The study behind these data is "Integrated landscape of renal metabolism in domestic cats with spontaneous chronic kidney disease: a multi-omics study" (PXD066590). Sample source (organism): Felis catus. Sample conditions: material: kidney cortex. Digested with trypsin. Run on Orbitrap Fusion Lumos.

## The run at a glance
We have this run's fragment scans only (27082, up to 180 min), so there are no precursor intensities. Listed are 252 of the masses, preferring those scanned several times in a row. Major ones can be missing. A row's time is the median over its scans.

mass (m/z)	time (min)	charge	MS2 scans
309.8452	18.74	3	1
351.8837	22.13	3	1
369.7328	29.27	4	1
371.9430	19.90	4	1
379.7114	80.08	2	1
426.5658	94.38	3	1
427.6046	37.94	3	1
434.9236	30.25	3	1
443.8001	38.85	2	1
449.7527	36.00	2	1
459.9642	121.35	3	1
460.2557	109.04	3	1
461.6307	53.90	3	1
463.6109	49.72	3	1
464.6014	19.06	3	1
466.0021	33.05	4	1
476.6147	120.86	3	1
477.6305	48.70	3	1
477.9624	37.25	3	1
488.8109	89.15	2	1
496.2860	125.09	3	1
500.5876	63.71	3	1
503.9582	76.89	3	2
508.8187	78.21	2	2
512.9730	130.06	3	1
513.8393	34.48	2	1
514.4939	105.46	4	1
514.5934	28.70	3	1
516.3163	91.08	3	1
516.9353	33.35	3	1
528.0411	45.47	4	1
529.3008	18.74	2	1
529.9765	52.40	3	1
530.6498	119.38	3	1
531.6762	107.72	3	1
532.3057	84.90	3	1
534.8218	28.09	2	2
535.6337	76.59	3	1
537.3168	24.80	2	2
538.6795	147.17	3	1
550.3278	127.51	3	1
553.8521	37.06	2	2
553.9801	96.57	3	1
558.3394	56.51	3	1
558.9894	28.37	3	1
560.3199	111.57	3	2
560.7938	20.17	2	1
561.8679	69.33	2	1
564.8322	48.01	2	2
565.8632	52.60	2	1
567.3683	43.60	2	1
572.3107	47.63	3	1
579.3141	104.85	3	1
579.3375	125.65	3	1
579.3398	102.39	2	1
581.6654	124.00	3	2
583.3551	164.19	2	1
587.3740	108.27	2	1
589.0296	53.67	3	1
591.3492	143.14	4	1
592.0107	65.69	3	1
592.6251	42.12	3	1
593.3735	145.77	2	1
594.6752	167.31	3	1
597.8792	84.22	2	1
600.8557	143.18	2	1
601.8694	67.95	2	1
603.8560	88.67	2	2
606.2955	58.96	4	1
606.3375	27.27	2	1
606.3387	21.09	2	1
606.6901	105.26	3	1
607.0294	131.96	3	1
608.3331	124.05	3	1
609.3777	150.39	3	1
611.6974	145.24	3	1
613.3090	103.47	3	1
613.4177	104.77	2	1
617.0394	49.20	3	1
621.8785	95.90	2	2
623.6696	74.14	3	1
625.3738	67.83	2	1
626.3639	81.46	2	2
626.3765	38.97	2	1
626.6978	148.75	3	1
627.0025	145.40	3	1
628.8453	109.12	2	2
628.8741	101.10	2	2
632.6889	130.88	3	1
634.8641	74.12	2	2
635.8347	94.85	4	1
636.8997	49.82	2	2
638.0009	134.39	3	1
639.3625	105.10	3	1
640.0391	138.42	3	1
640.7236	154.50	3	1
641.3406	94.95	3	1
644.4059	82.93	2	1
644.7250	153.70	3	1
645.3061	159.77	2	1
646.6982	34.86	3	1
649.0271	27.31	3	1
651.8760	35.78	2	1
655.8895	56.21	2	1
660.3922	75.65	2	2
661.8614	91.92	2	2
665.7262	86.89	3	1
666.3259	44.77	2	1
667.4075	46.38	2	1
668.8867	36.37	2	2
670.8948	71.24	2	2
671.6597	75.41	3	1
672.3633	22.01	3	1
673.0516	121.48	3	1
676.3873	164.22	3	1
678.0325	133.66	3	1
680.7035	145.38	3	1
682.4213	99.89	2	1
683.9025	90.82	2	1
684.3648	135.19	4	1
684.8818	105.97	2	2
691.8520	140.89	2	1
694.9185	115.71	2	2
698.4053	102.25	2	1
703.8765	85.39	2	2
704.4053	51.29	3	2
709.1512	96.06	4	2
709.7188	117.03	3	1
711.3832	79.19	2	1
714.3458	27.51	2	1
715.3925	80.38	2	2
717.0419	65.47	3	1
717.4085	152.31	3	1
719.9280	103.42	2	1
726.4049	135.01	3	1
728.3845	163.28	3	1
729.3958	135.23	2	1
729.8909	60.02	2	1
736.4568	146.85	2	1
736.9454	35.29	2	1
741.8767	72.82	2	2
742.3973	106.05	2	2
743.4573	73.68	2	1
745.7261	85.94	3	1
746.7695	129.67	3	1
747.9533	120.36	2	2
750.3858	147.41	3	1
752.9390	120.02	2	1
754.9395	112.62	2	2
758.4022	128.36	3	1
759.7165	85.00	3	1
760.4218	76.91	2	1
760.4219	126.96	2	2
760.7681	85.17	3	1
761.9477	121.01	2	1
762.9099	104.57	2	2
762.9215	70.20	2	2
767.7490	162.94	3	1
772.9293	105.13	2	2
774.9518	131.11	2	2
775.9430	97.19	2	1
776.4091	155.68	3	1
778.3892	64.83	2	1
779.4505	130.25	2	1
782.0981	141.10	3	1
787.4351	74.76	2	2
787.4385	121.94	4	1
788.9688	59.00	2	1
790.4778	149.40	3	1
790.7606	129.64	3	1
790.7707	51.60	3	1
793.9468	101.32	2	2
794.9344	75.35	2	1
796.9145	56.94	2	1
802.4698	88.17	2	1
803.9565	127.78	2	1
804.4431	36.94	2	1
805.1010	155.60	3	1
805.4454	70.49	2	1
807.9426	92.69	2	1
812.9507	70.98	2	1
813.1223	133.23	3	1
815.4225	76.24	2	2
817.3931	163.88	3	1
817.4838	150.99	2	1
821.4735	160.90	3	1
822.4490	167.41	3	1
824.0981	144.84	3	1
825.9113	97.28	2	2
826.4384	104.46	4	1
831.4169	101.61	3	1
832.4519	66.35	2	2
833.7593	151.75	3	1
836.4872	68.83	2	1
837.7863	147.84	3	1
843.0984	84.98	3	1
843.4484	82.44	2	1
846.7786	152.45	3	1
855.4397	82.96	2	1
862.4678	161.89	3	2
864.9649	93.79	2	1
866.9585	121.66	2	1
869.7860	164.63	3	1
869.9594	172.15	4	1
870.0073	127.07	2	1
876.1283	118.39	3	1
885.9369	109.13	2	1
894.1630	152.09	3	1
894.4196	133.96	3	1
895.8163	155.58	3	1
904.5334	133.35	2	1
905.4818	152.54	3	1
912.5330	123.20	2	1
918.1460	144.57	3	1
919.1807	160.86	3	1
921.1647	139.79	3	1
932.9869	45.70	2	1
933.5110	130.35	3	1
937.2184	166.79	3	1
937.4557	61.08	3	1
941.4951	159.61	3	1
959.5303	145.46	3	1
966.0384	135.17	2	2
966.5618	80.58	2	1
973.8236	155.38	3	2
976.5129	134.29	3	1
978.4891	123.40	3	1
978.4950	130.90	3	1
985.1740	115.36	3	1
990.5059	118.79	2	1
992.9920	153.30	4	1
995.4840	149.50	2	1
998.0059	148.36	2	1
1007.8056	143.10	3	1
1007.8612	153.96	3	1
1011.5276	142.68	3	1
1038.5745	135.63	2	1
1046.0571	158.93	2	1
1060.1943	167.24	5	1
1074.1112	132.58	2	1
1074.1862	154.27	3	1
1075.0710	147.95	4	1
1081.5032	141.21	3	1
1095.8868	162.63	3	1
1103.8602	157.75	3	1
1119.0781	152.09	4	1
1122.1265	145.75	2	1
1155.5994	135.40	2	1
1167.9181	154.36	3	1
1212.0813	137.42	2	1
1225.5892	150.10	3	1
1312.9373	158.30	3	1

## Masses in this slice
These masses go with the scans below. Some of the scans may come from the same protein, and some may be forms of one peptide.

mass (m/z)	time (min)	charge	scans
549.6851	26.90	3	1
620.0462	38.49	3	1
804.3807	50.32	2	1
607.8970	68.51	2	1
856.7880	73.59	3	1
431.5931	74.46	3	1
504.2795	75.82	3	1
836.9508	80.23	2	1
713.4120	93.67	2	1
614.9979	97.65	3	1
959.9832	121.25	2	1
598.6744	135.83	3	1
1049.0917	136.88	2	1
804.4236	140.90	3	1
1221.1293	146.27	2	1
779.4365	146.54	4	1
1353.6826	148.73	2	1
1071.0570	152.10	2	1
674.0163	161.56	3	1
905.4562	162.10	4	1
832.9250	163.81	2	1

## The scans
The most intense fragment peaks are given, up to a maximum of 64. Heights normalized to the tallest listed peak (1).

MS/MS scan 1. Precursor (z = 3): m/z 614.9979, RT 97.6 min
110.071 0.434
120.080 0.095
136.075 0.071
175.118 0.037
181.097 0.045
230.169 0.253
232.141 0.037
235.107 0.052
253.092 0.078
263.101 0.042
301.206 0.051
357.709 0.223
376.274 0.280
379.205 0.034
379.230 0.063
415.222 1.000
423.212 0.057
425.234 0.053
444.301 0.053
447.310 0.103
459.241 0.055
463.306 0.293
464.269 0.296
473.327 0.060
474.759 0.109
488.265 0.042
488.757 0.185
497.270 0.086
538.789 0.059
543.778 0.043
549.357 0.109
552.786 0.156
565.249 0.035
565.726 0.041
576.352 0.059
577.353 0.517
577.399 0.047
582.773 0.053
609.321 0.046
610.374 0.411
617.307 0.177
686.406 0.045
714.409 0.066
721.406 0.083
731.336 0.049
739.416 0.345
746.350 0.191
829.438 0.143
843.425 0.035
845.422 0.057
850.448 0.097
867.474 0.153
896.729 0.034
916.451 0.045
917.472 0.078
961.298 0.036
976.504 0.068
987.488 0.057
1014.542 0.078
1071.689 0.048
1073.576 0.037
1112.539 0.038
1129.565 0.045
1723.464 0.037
Proposed sequence: [+229.1629]-AYIHDFQEFSK[+229.1629]
Certainty: 99%
Protein: Olfactomedin-like domain-containing protein (OLFML1, A0ABI7ZG61)
Peaks accounted for: imm(H) at 110.07; imm(F) at 120.08; imm(Y) at 136.08; intact tag at 230.17; internal FS at 235.11; internal HD at 253.09; internal DF at 263.10; b1 at 301.21; b4^2+ at 357.71; y1 at 376.27; b5^2+ at 415.22; y5-18^2+ at 425.23; y2 at 463.31; b2 at 464.27; b6^2+ at 488.76; b7-18^2+ at 543.78; a3 at 549.36; b7^2+ at 552.79; b3 at 577.35; p-17^3+ at 609.32; y3 at 610.37; b8^2+ at 617.31; b4 at 714.41; y4-18 at 721.41; y4 at 739.42; b5 at 829.44; y5-17 at 850.45; y5 at 867.47; b6 at 976.50; y6 at 1014.54; y7-17 at 1112.54; y7 at 1129.57

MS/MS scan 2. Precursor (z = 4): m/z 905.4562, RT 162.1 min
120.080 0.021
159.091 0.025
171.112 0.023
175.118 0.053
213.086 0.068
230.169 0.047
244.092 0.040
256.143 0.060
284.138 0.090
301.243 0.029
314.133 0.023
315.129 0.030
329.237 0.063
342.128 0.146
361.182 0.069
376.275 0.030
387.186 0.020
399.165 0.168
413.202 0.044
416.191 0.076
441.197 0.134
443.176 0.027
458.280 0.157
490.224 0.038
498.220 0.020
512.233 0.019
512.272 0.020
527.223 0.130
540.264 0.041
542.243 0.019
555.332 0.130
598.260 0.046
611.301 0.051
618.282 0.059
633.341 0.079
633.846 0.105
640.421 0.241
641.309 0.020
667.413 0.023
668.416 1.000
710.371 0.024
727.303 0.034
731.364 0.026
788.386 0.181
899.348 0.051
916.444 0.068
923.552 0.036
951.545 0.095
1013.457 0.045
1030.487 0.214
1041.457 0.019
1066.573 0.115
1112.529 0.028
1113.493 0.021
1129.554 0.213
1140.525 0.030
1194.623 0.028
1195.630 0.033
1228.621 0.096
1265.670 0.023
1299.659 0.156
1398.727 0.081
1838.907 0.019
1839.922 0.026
Proposed sequence: [+229.1629]-VEPIPWDQAEGDLTPDEVVAVVNQGLQEGER
Certainty: 99%
Protein: Adenosine deaminase (ADA, A0ABI7YI20)
Peaks accounted for: imm(W) at 159.09; internal VA at 171.11; y1 at 175.12; internal PD at 213.09; intact tag at 230.17; internal DQ at 244.09; internal PW-28 at 256.14; internal PW at 284.14; a1 at 301.24; internal TPD at 314.13; internal DQA at 315.13; b1 at 329.24; internal PDE at 342.13; y3 at 361.18; internal GDLT at 387.19; internal PWD at 399.17; internal PDEV at 441.20; internal TPDE at 443.18; b2 at 458.28; y4 at 490.22; internal PWDQ at 527.22; internal PDEVV at 540.26; b3 at 555.33; internal PWDQA at 598.26; internal PDEVVA at 611.30; y5 at 618.28; a4 at 640.42; b4 at 668.42; internal PWDQAE at 727.30; y6 at 731.36; y7 at 788.39; y8 at 916.44; a6 at 923.55; b6 at 951.55; y9-17 at 1013.46; y9 at 1030.49; b7 at 1066.57; y10-17 at 1112.53; y10 at 1129.55; b8 at 1194.62; b8 13C at 1195.63; y11 at 1228.62; b9 at 1265.67; y12 at 1299.66; y13 at 1398.73; y17 at 1838.91; y17 13C at 1839.92

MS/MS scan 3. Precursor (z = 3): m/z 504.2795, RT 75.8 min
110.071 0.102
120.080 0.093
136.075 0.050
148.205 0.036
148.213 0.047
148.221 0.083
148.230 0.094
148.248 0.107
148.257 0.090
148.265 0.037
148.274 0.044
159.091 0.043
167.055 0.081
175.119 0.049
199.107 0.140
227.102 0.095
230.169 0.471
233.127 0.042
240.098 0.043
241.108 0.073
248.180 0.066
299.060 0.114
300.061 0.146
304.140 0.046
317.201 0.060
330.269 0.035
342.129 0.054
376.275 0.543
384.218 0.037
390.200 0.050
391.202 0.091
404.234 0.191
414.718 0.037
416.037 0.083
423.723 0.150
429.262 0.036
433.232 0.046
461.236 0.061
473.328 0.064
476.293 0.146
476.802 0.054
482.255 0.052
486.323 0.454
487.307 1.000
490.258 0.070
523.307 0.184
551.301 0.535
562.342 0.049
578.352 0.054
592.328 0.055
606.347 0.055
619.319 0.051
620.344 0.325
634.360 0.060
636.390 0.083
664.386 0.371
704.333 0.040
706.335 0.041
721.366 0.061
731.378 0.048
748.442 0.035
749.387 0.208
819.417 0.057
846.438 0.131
Proposed sequence: [+229.1629]-SSFLPEDEK[+229.1629] picked at isotope +1
Certainty: 99%
Protein: Adenosine deaminase (ADA, A0ABI7YI20)
Peaks accounted for: imm(F) at 120.08; internal PE-28 at 199.11; internal PE at 227.10; intact tag at 230.17; b1 at 317.20; internal PED at 342.13; y1 at 376.28; b2 at 404.23; y5-18^2+ at 414.72; y5^2+ at 423.72; y2-18 at 487.31; a3 at 523.31; b3 at 551.30; y3 at 620.34; a4 at 636.39; b4 at 664.39; y4-18 at 731.38; y4 at 749.39; y5 at 846.44

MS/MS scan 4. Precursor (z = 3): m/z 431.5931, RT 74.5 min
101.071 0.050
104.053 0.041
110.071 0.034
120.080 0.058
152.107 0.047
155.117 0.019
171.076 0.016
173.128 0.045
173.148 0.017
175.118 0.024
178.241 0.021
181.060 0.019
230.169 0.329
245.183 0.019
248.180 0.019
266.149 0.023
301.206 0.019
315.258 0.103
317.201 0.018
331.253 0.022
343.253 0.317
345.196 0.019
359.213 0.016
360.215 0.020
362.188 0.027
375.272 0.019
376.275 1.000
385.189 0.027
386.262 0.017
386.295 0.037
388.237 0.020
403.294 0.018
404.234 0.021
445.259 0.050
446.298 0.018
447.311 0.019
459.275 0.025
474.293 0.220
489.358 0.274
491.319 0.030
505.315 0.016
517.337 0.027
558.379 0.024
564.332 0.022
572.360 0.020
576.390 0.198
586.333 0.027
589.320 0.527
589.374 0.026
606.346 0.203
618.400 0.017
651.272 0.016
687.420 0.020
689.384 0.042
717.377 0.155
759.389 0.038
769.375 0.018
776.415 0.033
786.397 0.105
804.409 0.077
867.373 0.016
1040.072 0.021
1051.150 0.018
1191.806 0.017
Proposed sequence: [+229.1629]-LMDQSLK[+229.1629]
Certainty: 98%
Protein: Tropomyosin 3 (TPM3, A0ABI7ZJ59)
Peaks accounted for: imm(Q) at 101.07; imm(M) at 104.05; intact tag at 230.17; y2^2+ at 245.18; a1 at 315.26; b1 at 343.25; y1 at 376.28; a2 at 446.30; b2 at 474.29; y2 at 489.36; y3-18 at 558.38; y3 at 576.39; b3 at 589.32; y4-17 at 687.42; a4 at 689.38; b4 at 717.38; a5 at 776.42; b5-18 at 786.40; b5 at 804.41

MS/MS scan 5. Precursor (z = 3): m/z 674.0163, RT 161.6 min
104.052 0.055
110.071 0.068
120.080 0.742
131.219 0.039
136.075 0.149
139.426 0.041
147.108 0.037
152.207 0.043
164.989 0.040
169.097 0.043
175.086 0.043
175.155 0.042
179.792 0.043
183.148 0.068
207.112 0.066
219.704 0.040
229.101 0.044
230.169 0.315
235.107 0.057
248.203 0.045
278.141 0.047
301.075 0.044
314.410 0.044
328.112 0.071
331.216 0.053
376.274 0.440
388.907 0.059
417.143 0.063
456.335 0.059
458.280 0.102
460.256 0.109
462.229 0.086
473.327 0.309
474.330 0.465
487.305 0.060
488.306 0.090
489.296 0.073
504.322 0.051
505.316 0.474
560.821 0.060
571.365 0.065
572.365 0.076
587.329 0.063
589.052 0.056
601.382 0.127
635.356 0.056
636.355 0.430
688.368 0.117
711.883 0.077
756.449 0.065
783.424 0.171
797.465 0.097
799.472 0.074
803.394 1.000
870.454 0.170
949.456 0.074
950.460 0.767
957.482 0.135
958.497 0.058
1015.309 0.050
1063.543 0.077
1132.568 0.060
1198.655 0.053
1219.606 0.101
Proposed sequence: [+229.1629]-TEIDDFLSSFMEK[+229.1629]
Certainty: 99%
Protein: VPS37 C-terminal domain-containing protein (VPS37A, A0ABI7YBE6)
Peaks accounted for: imm(M) at 104.05; imm(F) at 120.08; internal SF-28 at 207.11; intact tag at 230.17; internal SF at 235.11; b1 at 331.22; y1 at 376.27; b2 at 460.26; y2-18 at 487.31; y2 at 505.32; y3 at 636.36; b4 at 688.37; y4 at 783.42; b5 at 803.39; y5 at 870.45; b6 at 950.46; y6 at 957.48; b7 at 1063.54; b8-18 at 1132.57; b9-18 at 1219.61

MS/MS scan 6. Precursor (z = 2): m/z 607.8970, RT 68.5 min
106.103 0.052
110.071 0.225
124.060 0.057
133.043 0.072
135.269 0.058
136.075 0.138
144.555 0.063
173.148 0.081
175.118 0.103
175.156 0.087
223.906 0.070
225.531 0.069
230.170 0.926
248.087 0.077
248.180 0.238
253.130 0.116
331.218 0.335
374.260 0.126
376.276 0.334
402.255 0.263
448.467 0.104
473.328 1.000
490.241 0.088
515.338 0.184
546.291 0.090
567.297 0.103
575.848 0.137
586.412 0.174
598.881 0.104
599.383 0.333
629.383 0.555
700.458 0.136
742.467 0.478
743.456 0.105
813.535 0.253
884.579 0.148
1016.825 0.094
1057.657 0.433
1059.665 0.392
Proposed sequence: [+229.1629]-TALNLPK[+229.1629]
Certainty: 99%
Protein: Regulator of microtubule dynamics protein 2 (RMDN2, A0ABI7XHQ4)
Peaks accounted for: intact tag at 230.17; b1 at 331.22; a2 at 374.26; y1 at 376.28; b2 at 402.26; y2 at 473.33; b3 at 515.34; y3 at 586.41; p-17^2+ at 599.38; b4 at 629.38; y4 at 700.46; b5 at 742.47; y5 at 813.54; y6 at 884.58

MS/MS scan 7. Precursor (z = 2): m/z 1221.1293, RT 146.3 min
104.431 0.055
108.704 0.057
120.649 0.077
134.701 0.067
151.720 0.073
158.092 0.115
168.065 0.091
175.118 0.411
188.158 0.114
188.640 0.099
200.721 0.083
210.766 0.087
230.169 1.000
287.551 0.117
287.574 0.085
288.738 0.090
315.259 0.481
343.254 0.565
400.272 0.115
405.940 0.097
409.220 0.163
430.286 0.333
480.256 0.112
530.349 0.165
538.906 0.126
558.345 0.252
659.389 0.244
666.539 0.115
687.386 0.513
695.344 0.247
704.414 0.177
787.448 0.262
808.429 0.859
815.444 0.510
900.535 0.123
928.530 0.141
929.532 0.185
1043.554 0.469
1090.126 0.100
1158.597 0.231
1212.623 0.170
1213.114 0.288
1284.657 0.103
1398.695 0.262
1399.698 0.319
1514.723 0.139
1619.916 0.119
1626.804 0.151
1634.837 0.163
Proposed sequence: [+229.1629]-LSQEQIDNFTLDINTAYAR
Certainty: 99%
Protein: MICOS complex subunit MIC60 (IMMT, A0ABI7VZU1)
Peaks accounted for: y1-17 at 158.09; y1 at 175.12; intact tag at 230.17; a1 at 315.26; b1 at 343.25; y3 at 409.22; b2 at 430.29; y4 at 480.26; a3 at 530.35; b3 at 558.35; a4 at 659.39; b4 at 687.39; y6 at 695.34; a5 at 787.45; y7 at 808.43; b5 at 815.44; a6 at 900.54; b6 at 928.53; b7 at 1043.55; p-17^2+ at 1212.62; p-17^2+ 13C at 1213.11; y11 at 1284.66; y12 at 1398.70; y12 13C at 1399.70; y14 at 1626.80

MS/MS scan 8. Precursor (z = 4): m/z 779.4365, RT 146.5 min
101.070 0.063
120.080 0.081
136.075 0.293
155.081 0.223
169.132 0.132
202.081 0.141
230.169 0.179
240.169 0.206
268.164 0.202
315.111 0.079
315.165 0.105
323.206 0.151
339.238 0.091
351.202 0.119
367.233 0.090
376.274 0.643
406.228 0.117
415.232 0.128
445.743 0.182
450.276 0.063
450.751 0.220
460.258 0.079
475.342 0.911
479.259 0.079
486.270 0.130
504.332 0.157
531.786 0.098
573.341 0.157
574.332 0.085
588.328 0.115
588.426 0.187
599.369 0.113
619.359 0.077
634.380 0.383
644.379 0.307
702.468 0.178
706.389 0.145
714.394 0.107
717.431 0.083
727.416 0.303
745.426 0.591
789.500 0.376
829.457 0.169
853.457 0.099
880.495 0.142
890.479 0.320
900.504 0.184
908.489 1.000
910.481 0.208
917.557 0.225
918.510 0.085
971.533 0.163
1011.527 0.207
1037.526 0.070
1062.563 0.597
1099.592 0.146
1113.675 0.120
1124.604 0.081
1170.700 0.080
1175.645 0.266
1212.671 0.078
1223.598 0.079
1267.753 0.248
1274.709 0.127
Proposed sequence: [+229.1629]-TELATYPGIVVSNIC[+57.0215]PGPVQSNIVK[+229.1629]
Certainty: 99%
Protein: Dehydrogenase/reductase 7 (DHRS7, A0ABI7ZD10)
Peaks accounted for: imm(Q) at 101.07; imm(Y) at 136.08; internal PG at 155.08; internal SN at 202.08; intact tag at 230.17; internal PGI at 268.16; internal C[+57.0215]PG at 315.11; internal SNI at 315.17; internal PGPV at 351.20; internal PGIV at 367.23; y1 at 376.27; y6-18^2+ at 450.28; b2 at 460.26; y2 at 475.34; internal PGPVQ at 479.26; b3 at 573.34; y3 at 588.43; y10^2+ at 634.38; b4 at 644.38; y4 at 702.47; y11^2+ at 714.39; a5 at 717.43; b5-18 at 727.42; b5 at 745.43; y5 at 789.50; a6 at 880.50; b6-18 at 890.48; b6 at 908.49; y6 at 917.56; b8 at 1062.56; y8 at 1113.68; y9 at 1170.70; b9 at 1175.65; y10 at 1267.75; b10 at 1274.71

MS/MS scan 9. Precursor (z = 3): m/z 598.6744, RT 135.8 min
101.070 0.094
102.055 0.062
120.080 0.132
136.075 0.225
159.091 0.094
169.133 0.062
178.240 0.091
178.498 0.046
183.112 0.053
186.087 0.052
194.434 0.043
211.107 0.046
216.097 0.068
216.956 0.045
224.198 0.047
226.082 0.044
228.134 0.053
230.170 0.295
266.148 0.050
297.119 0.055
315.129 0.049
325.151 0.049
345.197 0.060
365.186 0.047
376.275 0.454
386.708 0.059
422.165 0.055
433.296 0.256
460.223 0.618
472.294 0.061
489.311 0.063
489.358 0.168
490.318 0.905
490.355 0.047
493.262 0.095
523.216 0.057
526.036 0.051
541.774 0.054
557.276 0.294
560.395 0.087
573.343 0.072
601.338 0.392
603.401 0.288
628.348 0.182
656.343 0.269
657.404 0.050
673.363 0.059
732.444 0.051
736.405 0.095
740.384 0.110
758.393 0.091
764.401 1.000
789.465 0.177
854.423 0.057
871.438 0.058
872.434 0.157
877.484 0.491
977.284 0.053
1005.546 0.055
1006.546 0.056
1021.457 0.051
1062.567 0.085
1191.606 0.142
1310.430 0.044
Proposed sequence: [+229.1629]-LEEYIQGELGGK[+229.1629]
Certainty: 99%
Protein: Regulator of microtubule dynamics protein 2 (RMDN2, A0ABI7XHQ4)
Peaks accounted for: imm(Q) at 101.07; imm(E) at 102.06; imm(Y) at 136.08; internal QG at 186.09; internal LGG at 228.13; intact tag at 230.17; internal QGE-18 at 297.12; internal QGE at 315.13; y1 at 376.28; y2 at 433.30; b2 at 472.29; y3 at 490.32; a3 at 573.34; b3 at 601.34; y4 at 603.40; y5 at 732.44; a4 at 736.41; b4 at 764.40; y6 at 789.47; b5 at 877.48; b6 at 1005.55; b6 13C at 1006.55; b7 at 1062.57; b8 at 1191.61

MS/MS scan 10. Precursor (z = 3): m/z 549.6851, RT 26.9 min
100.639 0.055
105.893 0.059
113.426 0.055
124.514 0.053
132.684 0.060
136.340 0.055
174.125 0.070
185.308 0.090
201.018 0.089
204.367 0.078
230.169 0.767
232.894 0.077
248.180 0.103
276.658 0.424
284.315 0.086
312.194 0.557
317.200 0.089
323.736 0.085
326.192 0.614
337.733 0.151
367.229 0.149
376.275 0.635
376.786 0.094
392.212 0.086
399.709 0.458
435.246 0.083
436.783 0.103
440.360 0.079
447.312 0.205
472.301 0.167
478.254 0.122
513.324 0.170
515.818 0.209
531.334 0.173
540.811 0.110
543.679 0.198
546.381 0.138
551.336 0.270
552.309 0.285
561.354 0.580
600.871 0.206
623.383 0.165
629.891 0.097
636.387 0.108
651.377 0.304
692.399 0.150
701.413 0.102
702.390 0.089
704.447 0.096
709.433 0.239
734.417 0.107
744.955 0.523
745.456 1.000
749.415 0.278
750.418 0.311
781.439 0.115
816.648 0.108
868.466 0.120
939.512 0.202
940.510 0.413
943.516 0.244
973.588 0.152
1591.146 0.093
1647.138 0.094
Proposed sequence: [+229.1629]-SK[+229.1629]PTASAVAK[+229.1629]
Certainty: 99%
Protein: a variant or close relative of MICOS complex subunit MIC60 (IMMT, A0ABI7VZU1)
Peaks accounted for: intact tag at 230.17; b1 at 317.20; b2^2+ at 337.73; y1 at 376.28; b4^2+ at 436.78; y2 at 447.31; b5^2+ at 472.30; b6^2+ at 515.82; p-18^3+ at 543.68; y3 at 546.38; b7^2+ at 551.34; b8^2+ at 600.87; b9^2+ at 636.39; y5 at 704.45; y8 at 973.59

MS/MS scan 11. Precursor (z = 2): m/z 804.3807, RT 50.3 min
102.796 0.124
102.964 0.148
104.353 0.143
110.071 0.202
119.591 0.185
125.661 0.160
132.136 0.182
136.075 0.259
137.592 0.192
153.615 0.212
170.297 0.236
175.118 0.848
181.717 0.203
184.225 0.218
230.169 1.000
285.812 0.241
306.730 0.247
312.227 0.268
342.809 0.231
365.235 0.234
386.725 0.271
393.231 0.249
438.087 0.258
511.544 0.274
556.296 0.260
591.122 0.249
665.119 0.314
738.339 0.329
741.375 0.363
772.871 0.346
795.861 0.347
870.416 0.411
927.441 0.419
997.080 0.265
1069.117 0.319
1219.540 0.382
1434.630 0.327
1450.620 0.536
Proposed sequence: [+229.1629]-YYNAEGYEVDR
Certainty: 99%
Protein: ATP-binding cassette sub-family B member 6 (ABCB6, A0ABI7ZZ89)
Peaks accounted for: imm(Y) at 136.08; y1 at 175.12; intact tag at 230.17; a1 at 365.24; b1 at 393.23; b2 at 556.30; y6 at 738.34; b4 at 741.38; p-17^2+ at 795.86; b5 at 870.42; b6 at 927.44; b8 at 1219.54

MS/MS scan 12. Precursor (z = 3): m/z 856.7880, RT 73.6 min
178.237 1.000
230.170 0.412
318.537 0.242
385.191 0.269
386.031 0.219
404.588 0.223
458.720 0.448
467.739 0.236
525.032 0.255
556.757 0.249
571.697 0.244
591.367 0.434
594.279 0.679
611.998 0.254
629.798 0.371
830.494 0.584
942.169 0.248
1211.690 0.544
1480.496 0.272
Proposed sequence: [+229.1629]-EGDHTFVDGAVPVGQPAAGSAK[+229.1629]
Certainty: 90%
Protein: Homeobox domain-containing protein (ZHX3, A0ABI7Z7G0)
Peaks accounted for: intact tag at 230.17; b5^2+ at 385.19; b6^2+ at 458.72; b8-18^2+ at 556.76; y4 at 591.37; b9^2+ at 594.28; b10^2+ at 629.80; y7 at 830.49; y11 at 1211.69

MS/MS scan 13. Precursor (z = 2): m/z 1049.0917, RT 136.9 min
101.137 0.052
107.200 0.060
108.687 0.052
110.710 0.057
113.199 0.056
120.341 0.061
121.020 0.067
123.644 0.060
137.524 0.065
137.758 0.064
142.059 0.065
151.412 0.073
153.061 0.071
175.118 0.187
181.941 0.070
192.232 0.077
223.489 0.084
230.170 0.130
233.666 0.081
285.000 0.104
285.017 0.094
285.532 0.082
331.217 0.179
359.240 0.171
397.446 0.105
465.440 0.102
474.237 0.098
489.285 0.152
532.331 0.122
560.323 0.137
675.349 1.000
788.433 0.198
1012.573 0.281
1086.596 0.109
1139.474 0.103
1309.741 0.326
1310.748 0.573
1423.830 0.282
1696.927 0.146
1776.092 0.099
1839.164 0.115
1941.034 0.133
Proposed sequence: [+229.1629]-TASADLPTVPLGSAVEAIR
Certainty: 90%
Protein: MICOS complex subunit MIC60 (IMMT, A0ABI7VZU1)
Peaks accounted for: y1 at 175.12; intact tag at 230.17; b1 at 331.22; y3 at 359.24; b3 at 489.29; a4 at 532.33; b4 at 560.32; b5 at 675.35; b6 at 788.43; y10 at 1012.57; y13 at 1309.74

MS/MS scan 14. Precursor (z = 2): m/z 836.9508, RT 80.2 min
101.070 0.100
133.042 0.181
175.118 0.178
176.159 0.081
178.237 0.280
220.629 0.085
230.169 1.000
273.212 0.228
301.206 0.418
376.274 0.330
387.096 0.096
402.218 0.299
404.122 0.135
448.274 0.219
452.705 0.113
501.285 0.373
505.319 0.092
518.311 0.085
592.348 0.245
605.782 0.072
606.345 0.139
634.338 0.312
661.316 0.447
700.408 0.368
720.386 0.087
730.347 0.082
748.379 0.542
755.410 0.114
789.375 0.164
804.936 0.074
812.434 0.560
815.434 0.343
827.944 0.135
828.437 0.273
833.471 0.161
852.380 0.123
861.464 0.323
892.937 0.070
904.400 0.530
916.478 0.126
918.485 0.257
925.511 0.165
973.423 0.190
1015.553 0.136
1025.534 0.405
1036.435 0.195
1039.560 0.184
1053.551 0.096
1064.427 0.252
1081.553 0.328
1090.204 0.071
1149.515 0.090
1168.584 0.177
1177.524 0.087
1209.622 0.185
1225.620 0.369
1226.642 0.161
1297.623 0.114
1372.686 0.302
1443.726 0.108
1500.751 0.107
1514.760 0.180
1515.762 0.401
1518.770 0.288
Proposed sequence: [+229.1629]-AFGENIGYSEK[+229.1629]
Certainty: 99%
Protein: Sodium/potassium-transporting ATPase subunit beta (ATP1B1, A0ABI7W9M3)
Peaks accounted for: intact tag at 230.17; a1 at 273.21; b1 at 301.21; y1 at 376.27; b2 at 448.27; y2 at 505.32; y3 at 592.35; a4 at 606.35; b4 at 634.34; a5 at 720.39; b5 at 748.38; y4 at 755.41; y5 at 812.43; p-18^2+ at 827.94; p-17^2+ at 828.44; a6 at 833.47; b6 at 861.46; b7 at 918.49; y6 at 925.51; y7 at 1039.56; a8 at 1053.55; b8 at 1081.55; b9 at 1168.58; y9 at 1225.62; b10 at 1297.62; y10 at 1372.69

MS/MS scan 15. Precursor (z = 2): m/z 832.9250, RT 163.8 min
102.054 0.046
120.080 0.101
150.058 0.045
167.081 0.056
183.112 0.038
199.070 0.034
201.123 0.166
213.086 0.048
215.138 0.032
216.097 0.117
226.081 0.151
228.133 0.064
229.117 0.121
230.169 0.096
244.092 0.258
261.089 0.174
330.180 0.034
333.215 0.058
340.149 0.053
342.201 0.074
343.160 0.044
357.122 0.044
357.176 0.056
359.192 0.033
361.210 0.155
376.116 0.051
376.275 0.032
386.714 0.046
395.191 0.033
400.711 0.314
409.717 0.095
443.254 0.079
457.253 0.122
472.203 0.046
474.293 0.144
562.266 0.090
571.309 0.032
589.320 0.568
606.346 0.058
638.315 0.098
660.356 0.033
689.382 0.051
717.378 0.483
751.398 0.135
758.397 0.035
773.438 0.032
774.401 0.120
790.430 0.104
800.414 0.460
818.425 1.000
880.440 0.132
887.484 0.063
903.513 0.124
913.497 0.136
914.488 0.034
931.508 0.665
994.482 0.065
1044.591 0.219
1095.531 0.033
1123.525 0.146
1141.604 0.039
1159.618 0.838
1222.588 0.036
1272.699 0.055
Proposed sequence: [+229.1629]-MLDQTLLDLNEM
Certainty: 99%
Protein: Tropomyosin 3 (TPM3, A0ABI7ZJ59)
Peaks accounted for: imm(E) at 102.05; y1 at 150.06; internal LD-28 at 201.12; internal TL at 215.14; internal DQ-28 at 216.10; internal LN at 228.13; internal LD at 229.12; intact tag at 230.17; internal DQ at 244.09; y2-18 at 261.09; a1 at 333.22; internal LLD at 342.20; internal DLN at 343.16; internal LDQ at 357.18; b1 at 361.21; y3-17 at 376.12; internal DLNE at 472.20; b2 at 474.29; b3-18 at 571.31; b3 at 589.32; a4 at 689.38; b4 at 717.38; a5 at 790.43; b5-18 at 800.41; b5 at 818.43; a6 at 903.51; b6-18 at 913.50; b6-17 at 914.49; b6 at 931.51; b7 at 1044.59; b8-18 at 1141.60; b8 at 1159.62; b9 at 1272.70

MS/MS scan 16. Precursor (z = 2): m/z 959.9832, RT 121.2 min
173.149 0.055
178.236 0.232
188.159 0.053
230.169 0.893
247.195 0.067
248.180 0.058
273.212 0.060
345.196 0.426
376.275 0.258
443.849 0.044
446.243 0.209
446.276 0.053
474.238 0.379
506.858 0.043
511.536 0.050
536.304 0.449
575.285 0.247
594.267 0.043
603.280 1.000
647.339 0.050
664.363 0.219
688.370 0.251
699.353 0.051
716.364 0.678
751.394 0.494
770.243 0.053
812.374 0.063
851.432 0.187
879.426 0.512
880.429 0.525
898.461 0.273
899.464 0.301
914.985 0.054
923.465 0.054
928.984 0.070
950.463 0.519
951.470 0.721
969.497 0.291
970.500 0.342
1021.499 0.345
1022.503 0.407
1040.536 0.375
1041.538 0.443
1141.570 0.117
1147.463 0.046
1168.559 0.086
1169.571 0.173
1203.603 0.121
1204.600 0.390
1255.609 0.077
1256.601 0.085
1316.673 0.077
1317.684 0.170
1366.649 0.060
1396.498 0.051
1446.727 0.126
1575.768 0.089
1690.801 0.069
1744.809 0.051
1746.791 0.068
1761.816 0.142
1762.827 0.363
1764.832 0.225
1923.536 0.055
Proposed sequence: [+229.1629]-DEELYAAFSQC[+57.0215]K[+229.1629]
Certainty: 99%
Protein: Dihydropyrimidinase (DPYS, I4DDA6)
Peaks accounted for: intact tag at 230.17; b1 at 345.20; y1 at 376.28; a2 at 446.24; b2 at 474.24; y2 at 536.30; a3 at 575.29; b3 at 603.28; y3-17 at 647.34; y3 at 664.36; a4 at 688.37; b4 at 716.36; y4 at 751.39; a5 at 851.43; b5 at 879.43; b5 13C at 880.43; y5 at 898.46; y5 13C at 899.46; b6 at 950.46; p-17^2+ at 951.47; y6 at 969.50; y6 13C at 970.50; b7 at 1021.50; b7 13C at 1022.50; y7 at 1040.54; y7 13C at 1041.54; b8 at 1168.56; y8 at 1203.60; b9 at 1255.61; b9 13C at 1256.60; y9 at 1316.67

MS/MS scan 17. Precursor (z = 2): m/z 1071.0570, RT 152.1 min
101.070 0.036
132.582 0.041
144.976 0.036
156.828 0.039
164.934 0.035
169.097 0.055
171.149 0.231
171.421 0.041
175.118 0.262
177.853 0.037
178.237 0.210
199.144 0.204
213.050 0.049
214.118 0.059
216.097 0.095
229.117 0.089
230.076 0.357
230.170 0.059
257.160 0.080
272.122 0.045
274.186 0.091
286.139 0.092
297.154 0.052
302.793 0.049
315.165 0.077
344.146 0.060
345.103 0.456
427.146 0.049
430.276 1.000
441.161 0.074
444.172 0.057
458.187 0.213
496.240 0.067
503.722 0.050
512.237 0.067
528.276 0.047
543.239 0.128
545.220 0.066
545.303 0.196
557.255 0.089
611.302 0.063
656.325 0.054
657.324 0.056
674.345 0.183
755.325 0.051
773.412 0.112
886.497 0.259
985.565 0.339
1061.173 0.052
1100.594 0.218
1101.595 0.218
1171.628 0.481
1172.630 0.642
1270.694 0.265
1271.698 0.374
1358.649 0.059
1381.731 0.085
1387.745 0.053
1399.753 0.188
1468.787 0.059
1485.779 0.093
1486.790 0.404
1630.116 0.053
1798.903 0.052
Proposed sequence: VVNDDLSQVADVLVEDGVVR
Certainty: 99%
Protein: Dihydropyrimidinase (DPYS, I4DDA6)
Peaks accounted for: imm(Q) at 101.07; a2 at 171.15; y1 at 175.12; b2 at 199.14; internal VN at 214.12; internal SQ at 216.10; internal DL at 229.12; internal ND at 230.08; y2-17 at 257.16; internal DGV at 272.12; y2 at 274.19; internal VAD at 286.14; internal SQV-18 at 297.15; internal SQV at 315.17; internal DDL at 344.15; internal NDD at 345.10; y4 at 430.28; internal VNDD at 444.17; internal NDDL at 458.19; y5-17 at 528.28; b5 at 543.24; y5 at 545.30; b6 at 656.33; y6-17 at 657.32; y6 at 674.35; y7 at 773.41; y8 at 886.50; y9 at 985.57; y10 at 1100.59; y10 13C at 1101.60; y11 at 1171.63; y11 13C at 1172.63; y12 at 1270.69; y12 13C at 1271.70; y13-17 at 1381.73; y14 at 1485.78

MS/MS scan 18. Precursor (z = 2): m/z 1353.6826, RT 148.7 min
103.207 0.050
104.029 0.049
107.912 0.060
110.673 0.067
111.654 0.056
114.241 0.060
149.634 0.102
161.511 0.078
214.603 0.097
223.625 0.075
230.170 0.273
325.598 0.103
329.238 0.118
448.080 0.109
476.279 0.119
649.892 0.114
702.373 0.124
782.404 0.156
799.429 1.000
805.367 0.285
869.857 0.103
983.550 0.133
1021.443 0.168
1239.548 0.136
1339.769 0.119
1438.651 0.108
Proposed sequence: [+229.1629]-VNC[+57.0215]SDSEFAQALTAAIPPESLTR
Certainty: 90%
Protein: MICOS complex subunit MIC60 (IMMT, A0ABI7VZU1)
Peaks accounted for: intact tag at 230.17; b1 at 329.24; y4 at 476.28; y6 at 702.37; y7-17 at 782.40; y7 at 799.43; b5 at 805.37; y9 at 983.55; b7 at 1021.44; b9 at 1239.55; y13 at 1339.77; b11 at 1438.65

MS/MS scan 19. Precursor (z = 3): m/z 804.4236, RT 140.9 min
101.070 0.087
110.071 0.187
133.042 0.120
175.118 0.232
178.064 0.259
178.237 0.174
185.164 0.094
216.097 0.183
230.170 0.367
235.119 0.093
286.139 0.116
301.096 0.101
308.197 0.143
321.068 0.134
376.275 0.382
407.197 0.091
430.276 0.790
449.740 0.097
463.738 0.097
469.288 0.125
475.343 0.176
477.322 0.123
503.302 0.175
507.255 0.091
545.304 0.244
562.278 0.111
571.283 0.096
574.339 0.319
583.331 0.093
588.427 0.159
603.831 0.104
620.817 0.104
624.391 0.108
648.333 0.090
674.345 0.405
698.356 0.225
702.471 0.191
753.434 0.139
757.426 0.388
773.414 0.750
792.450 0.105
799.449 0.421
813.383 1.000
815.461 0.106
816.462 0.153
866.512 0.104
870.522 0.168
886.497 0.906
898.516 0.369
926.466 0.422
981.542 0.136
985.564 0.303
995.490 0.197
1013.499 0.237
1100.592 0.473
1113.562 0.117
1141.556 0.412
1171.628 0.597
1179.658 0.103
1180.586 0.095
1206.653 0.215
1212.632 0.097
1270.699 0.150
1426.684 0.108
Relative to scan 17, the neutral mass is about 270.15 Da heavier. Recurring here: that scan's y5, y6, y7, y8, y9, y10, y11 and y12. Shifted by that mass: that scan's b2 to 469.29 (b5 here), b5 to 813.38 (b8 here), b6 to 926.47 (b9 here).
Proposed sequence: GGRVVNDDLSQVADVLVEDGVVR
Certainty: 99%
Protein: Dihydropyrimidinase (DPYS, I4DDA6)
Peaks accounted for: imm(Q) at 101.07; y1 at 175.12; internal SQ at 216.10; internal VAD at 286.14; b8^2+ at 407.20; y4 at 430.28; b9^2+ at 463.74; b5 at 469.29; b10^2+ at 507.26; y5 at 545.30; b11-18^2+ at 562.28; b11^2+ at 571.28; b6 at 583.33; b12^2+ at 620.82; y6 at 674.35; b7 at 698.36; y7 at 773.41; b8 at 813.38; y8 at 886.50; b9 at 926.47; y9 at 985.56; b10-18 at 995.49; b10 at 1013.50; y10 at 1100.59; a11 at 1113.56; b11 at 1141.56; y11 at 1171.63; y12 at 1270.70; b14 at 1426.68

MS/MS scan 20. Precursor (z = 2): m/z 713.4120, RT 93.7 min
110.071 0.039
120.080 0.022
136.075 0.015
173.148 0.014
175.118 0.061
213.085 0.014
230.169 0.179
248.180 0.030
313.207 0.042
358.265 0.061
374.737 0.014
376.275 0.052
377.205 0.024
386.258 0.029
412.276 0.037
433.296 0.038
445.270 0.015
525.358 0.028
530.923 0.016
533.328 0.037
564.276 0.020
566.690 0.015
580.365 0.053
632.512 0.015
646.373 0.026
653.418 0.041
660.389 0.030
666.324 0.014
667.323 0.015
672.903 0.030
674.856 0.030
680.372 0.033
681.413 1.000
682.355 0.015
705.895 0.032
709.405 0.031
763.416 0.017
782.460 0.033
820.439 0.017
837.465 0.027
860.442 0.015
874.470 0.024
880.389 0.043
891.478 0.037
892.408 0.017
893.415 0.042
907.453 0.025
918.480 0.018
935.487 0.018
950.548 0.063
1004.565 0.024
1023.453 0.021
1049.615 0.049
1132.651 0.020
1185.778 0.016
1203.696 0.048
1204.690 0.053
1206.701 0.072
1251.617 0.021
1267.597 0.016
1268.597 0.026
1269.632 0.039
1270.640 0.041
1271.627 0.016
Proposed sequence: [+229.1629]-M[+15.9949]VLQEFGK[+229.1629]
Certainty: 90%
Protein: Dehydrogenase/reductase 7 (DHRS7, A0ABI7ZD10)
Peaks accounted for: imm(F) at 120.08; intact tag at 230.17; y1-18 at 358.27; y1 at 376.28; b1 at 377.21; b2-64 at 412.28; y2 at 433.30; b3-64 at 525.36; y3 at 580.37; b4-64 at 653.42; p-64^2+ at 681.41; y4 at 709.41; b5-64 at 782.46; y5-17 at 820.44; y5 at 837.47; y6 at 950.55; y7 at 1049.62

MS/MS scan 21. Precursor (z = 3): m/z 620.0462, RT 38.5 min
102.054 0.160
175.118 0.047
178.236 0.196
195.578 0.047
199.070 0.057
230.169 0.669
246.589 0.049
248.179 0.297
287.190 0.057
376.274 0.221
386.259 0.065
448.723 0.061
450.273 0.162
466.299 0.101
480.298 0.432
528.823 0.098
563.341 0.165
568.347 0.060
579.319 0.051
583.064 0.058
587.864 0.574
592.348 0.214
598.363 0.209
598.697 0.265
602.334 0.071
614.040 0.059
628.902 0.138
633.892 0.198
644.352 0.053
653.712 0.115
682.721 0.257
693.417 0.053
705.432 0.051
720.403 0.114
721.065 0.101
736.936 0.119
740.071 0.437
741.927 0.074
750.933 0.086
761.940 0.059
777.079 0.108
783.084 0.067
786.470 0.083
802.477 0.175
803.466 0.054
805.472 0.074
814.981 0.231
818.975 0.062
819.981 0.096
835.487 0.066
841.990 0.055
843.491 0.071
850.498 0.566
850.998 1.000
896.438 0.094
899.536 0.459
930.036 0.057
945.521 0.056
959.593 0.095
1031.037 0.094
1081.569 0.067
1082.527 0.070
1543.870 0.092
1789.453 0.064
Proposed sequence: [+229.1629]-GVSEK[+229.1629]PPISEK[+229.1629]
Certainty: 99%
Protein: Ladinin-1 (LAD1, A0ABI7W7U8)
Peaks accounted for: imm(E) at 102.05; intact tag at 230.17; b1 at 287.19; y1 at 376.27; b2 at 386.26; y6^2+ at 450.27; b5^2+ at 480.30; b6^2+ at 528.82; b7-18^2+ at 568.35; y3 at 592.35; b4 at 602.33; p-18^3+ at 614.04; y7^2+ at 628.90; b8^2+ at 633.89; y8^2+ at 693.42; y4 at 705.43; y9^2+ at 736.94; b10^2+ at 741.93; y10^2+ at 786.47; y5 at 802.48; y6 at 899.54; b5 at 959.59

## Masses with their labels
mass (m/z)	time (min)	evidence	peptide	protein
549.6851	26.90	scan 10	[+229.1629]-SK[+229.1629]PTASAVAK[+229.1629]	a variant or close relative of IMMT
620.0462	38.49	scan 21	[+229.1629]-GVSEK[+229.1629]PPISEK[+229.1629]	LAD1
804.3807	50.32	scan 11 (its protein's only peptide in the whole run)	[+229.1629]-YYNAEGYEVDR	ABCB6 (rests on one peptide)
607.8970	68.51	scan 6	[+229.1629]-TALNLPK[+229.1629]	RMDN2
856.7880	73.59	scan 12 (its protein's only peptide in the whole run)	[+229.1629]-EGDHTFVDGAVPVGQPAAGSAK[+229.1629]	ZHX3 (rests on one peptide)
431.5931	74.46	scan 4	[+229.1629]-LMDQSLK[+229.1629]	TPM3
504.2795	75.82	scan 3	[+229.1629]-SSFLPEDEK[+229.1629] picked at isotope +1	ADA
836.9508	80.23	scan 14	[+229.1629]-AFGENIGYSEK[+229.1629]	ATP1B1
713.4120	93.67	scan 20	[+229.1629]-M[+15.9949]VLQEFGK[+229.1629]	DHRS7
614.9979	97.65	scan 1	[+229.1629]-AYIHDFQEFSK[+229.1629]	OLFML1
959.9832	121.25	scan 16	[+229.1629]-DEELYAAFSQC[+57.0215]K[+229.1629]	DPYS
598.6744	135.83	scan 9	[+229.1629]-LEEYIQGELGGK[+229.1629]	RMDN2
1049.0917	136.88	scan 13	[+229.1629]-TASADLPTVPLGSAVEAIR	IMMT
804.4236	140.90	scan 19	GGRVVNDDLSQVADVLVEDGVVR	DPYS
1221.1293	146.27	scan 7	[+229.1629]-LSQEQIDNFTLDINTAYAR	IMMT
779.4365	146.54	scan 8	[+229.1629]-TELATYPGIVVSNIC[+57.0215]PGPVQSNIVK[+229.1629]	DHRS7
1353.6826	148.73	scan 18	[+229.1629]-VNC[+57.0215]SDSEFAQALTAAIPPESLTR	IMMT
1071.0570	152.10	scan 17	VVNDDLSQVADVLVEDGVVR	DPYS
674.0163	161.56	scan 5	[+229.1629]-TEIDDFLSSFMEK[+229.1629]	VPS37A
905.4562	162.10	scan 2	[+229.1629]-VEPIPWDQAEGDLTPDEVVAVVNQGLQEGER	ADA
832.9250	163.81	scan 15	[+229.1629]-MLDQTLLDLNEM	TPM3

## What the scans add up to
- Scans 2 and 3: 2 peptides of Adenosine deaminase (ADA, A0ABI7YI20). These scans cover residues 112-142 and 332-340 of its 363 residues.
- Scans 4 and 15: 2 peptides of Tropomyosin 3 (TPM3, A0ABI7ZJ59). These scans cover residues 200-206 and 274-285 of its 285 residues.
- Scans 6 and 9: 2 peptides of Regulator of microtubule dynamics protein 2 (RMDN2, A0ABI7XHQ4). These scans cover residues 35-41 and 103-114 of its 456 residues.
- Scans 7, 10, 13 and 18: 4 peptides of MICOS complex subunit MIC60 (IMMT, A0ABI7VZU1) or of its close relatives.
- Scans 8 and 20: 2 peptides of Dehydrogenase/reductase 7 (DHRS7, A0ABI7ZD10). These scans cover residues 124-131 and 219-243 of its 339 residues.
- Scans 16, 17 and 19: 3 peptides of Dihydropyrimidinase (DPYS, I4DDA6). These scans cover residues 11-33 and 172-183 of its 519 residues.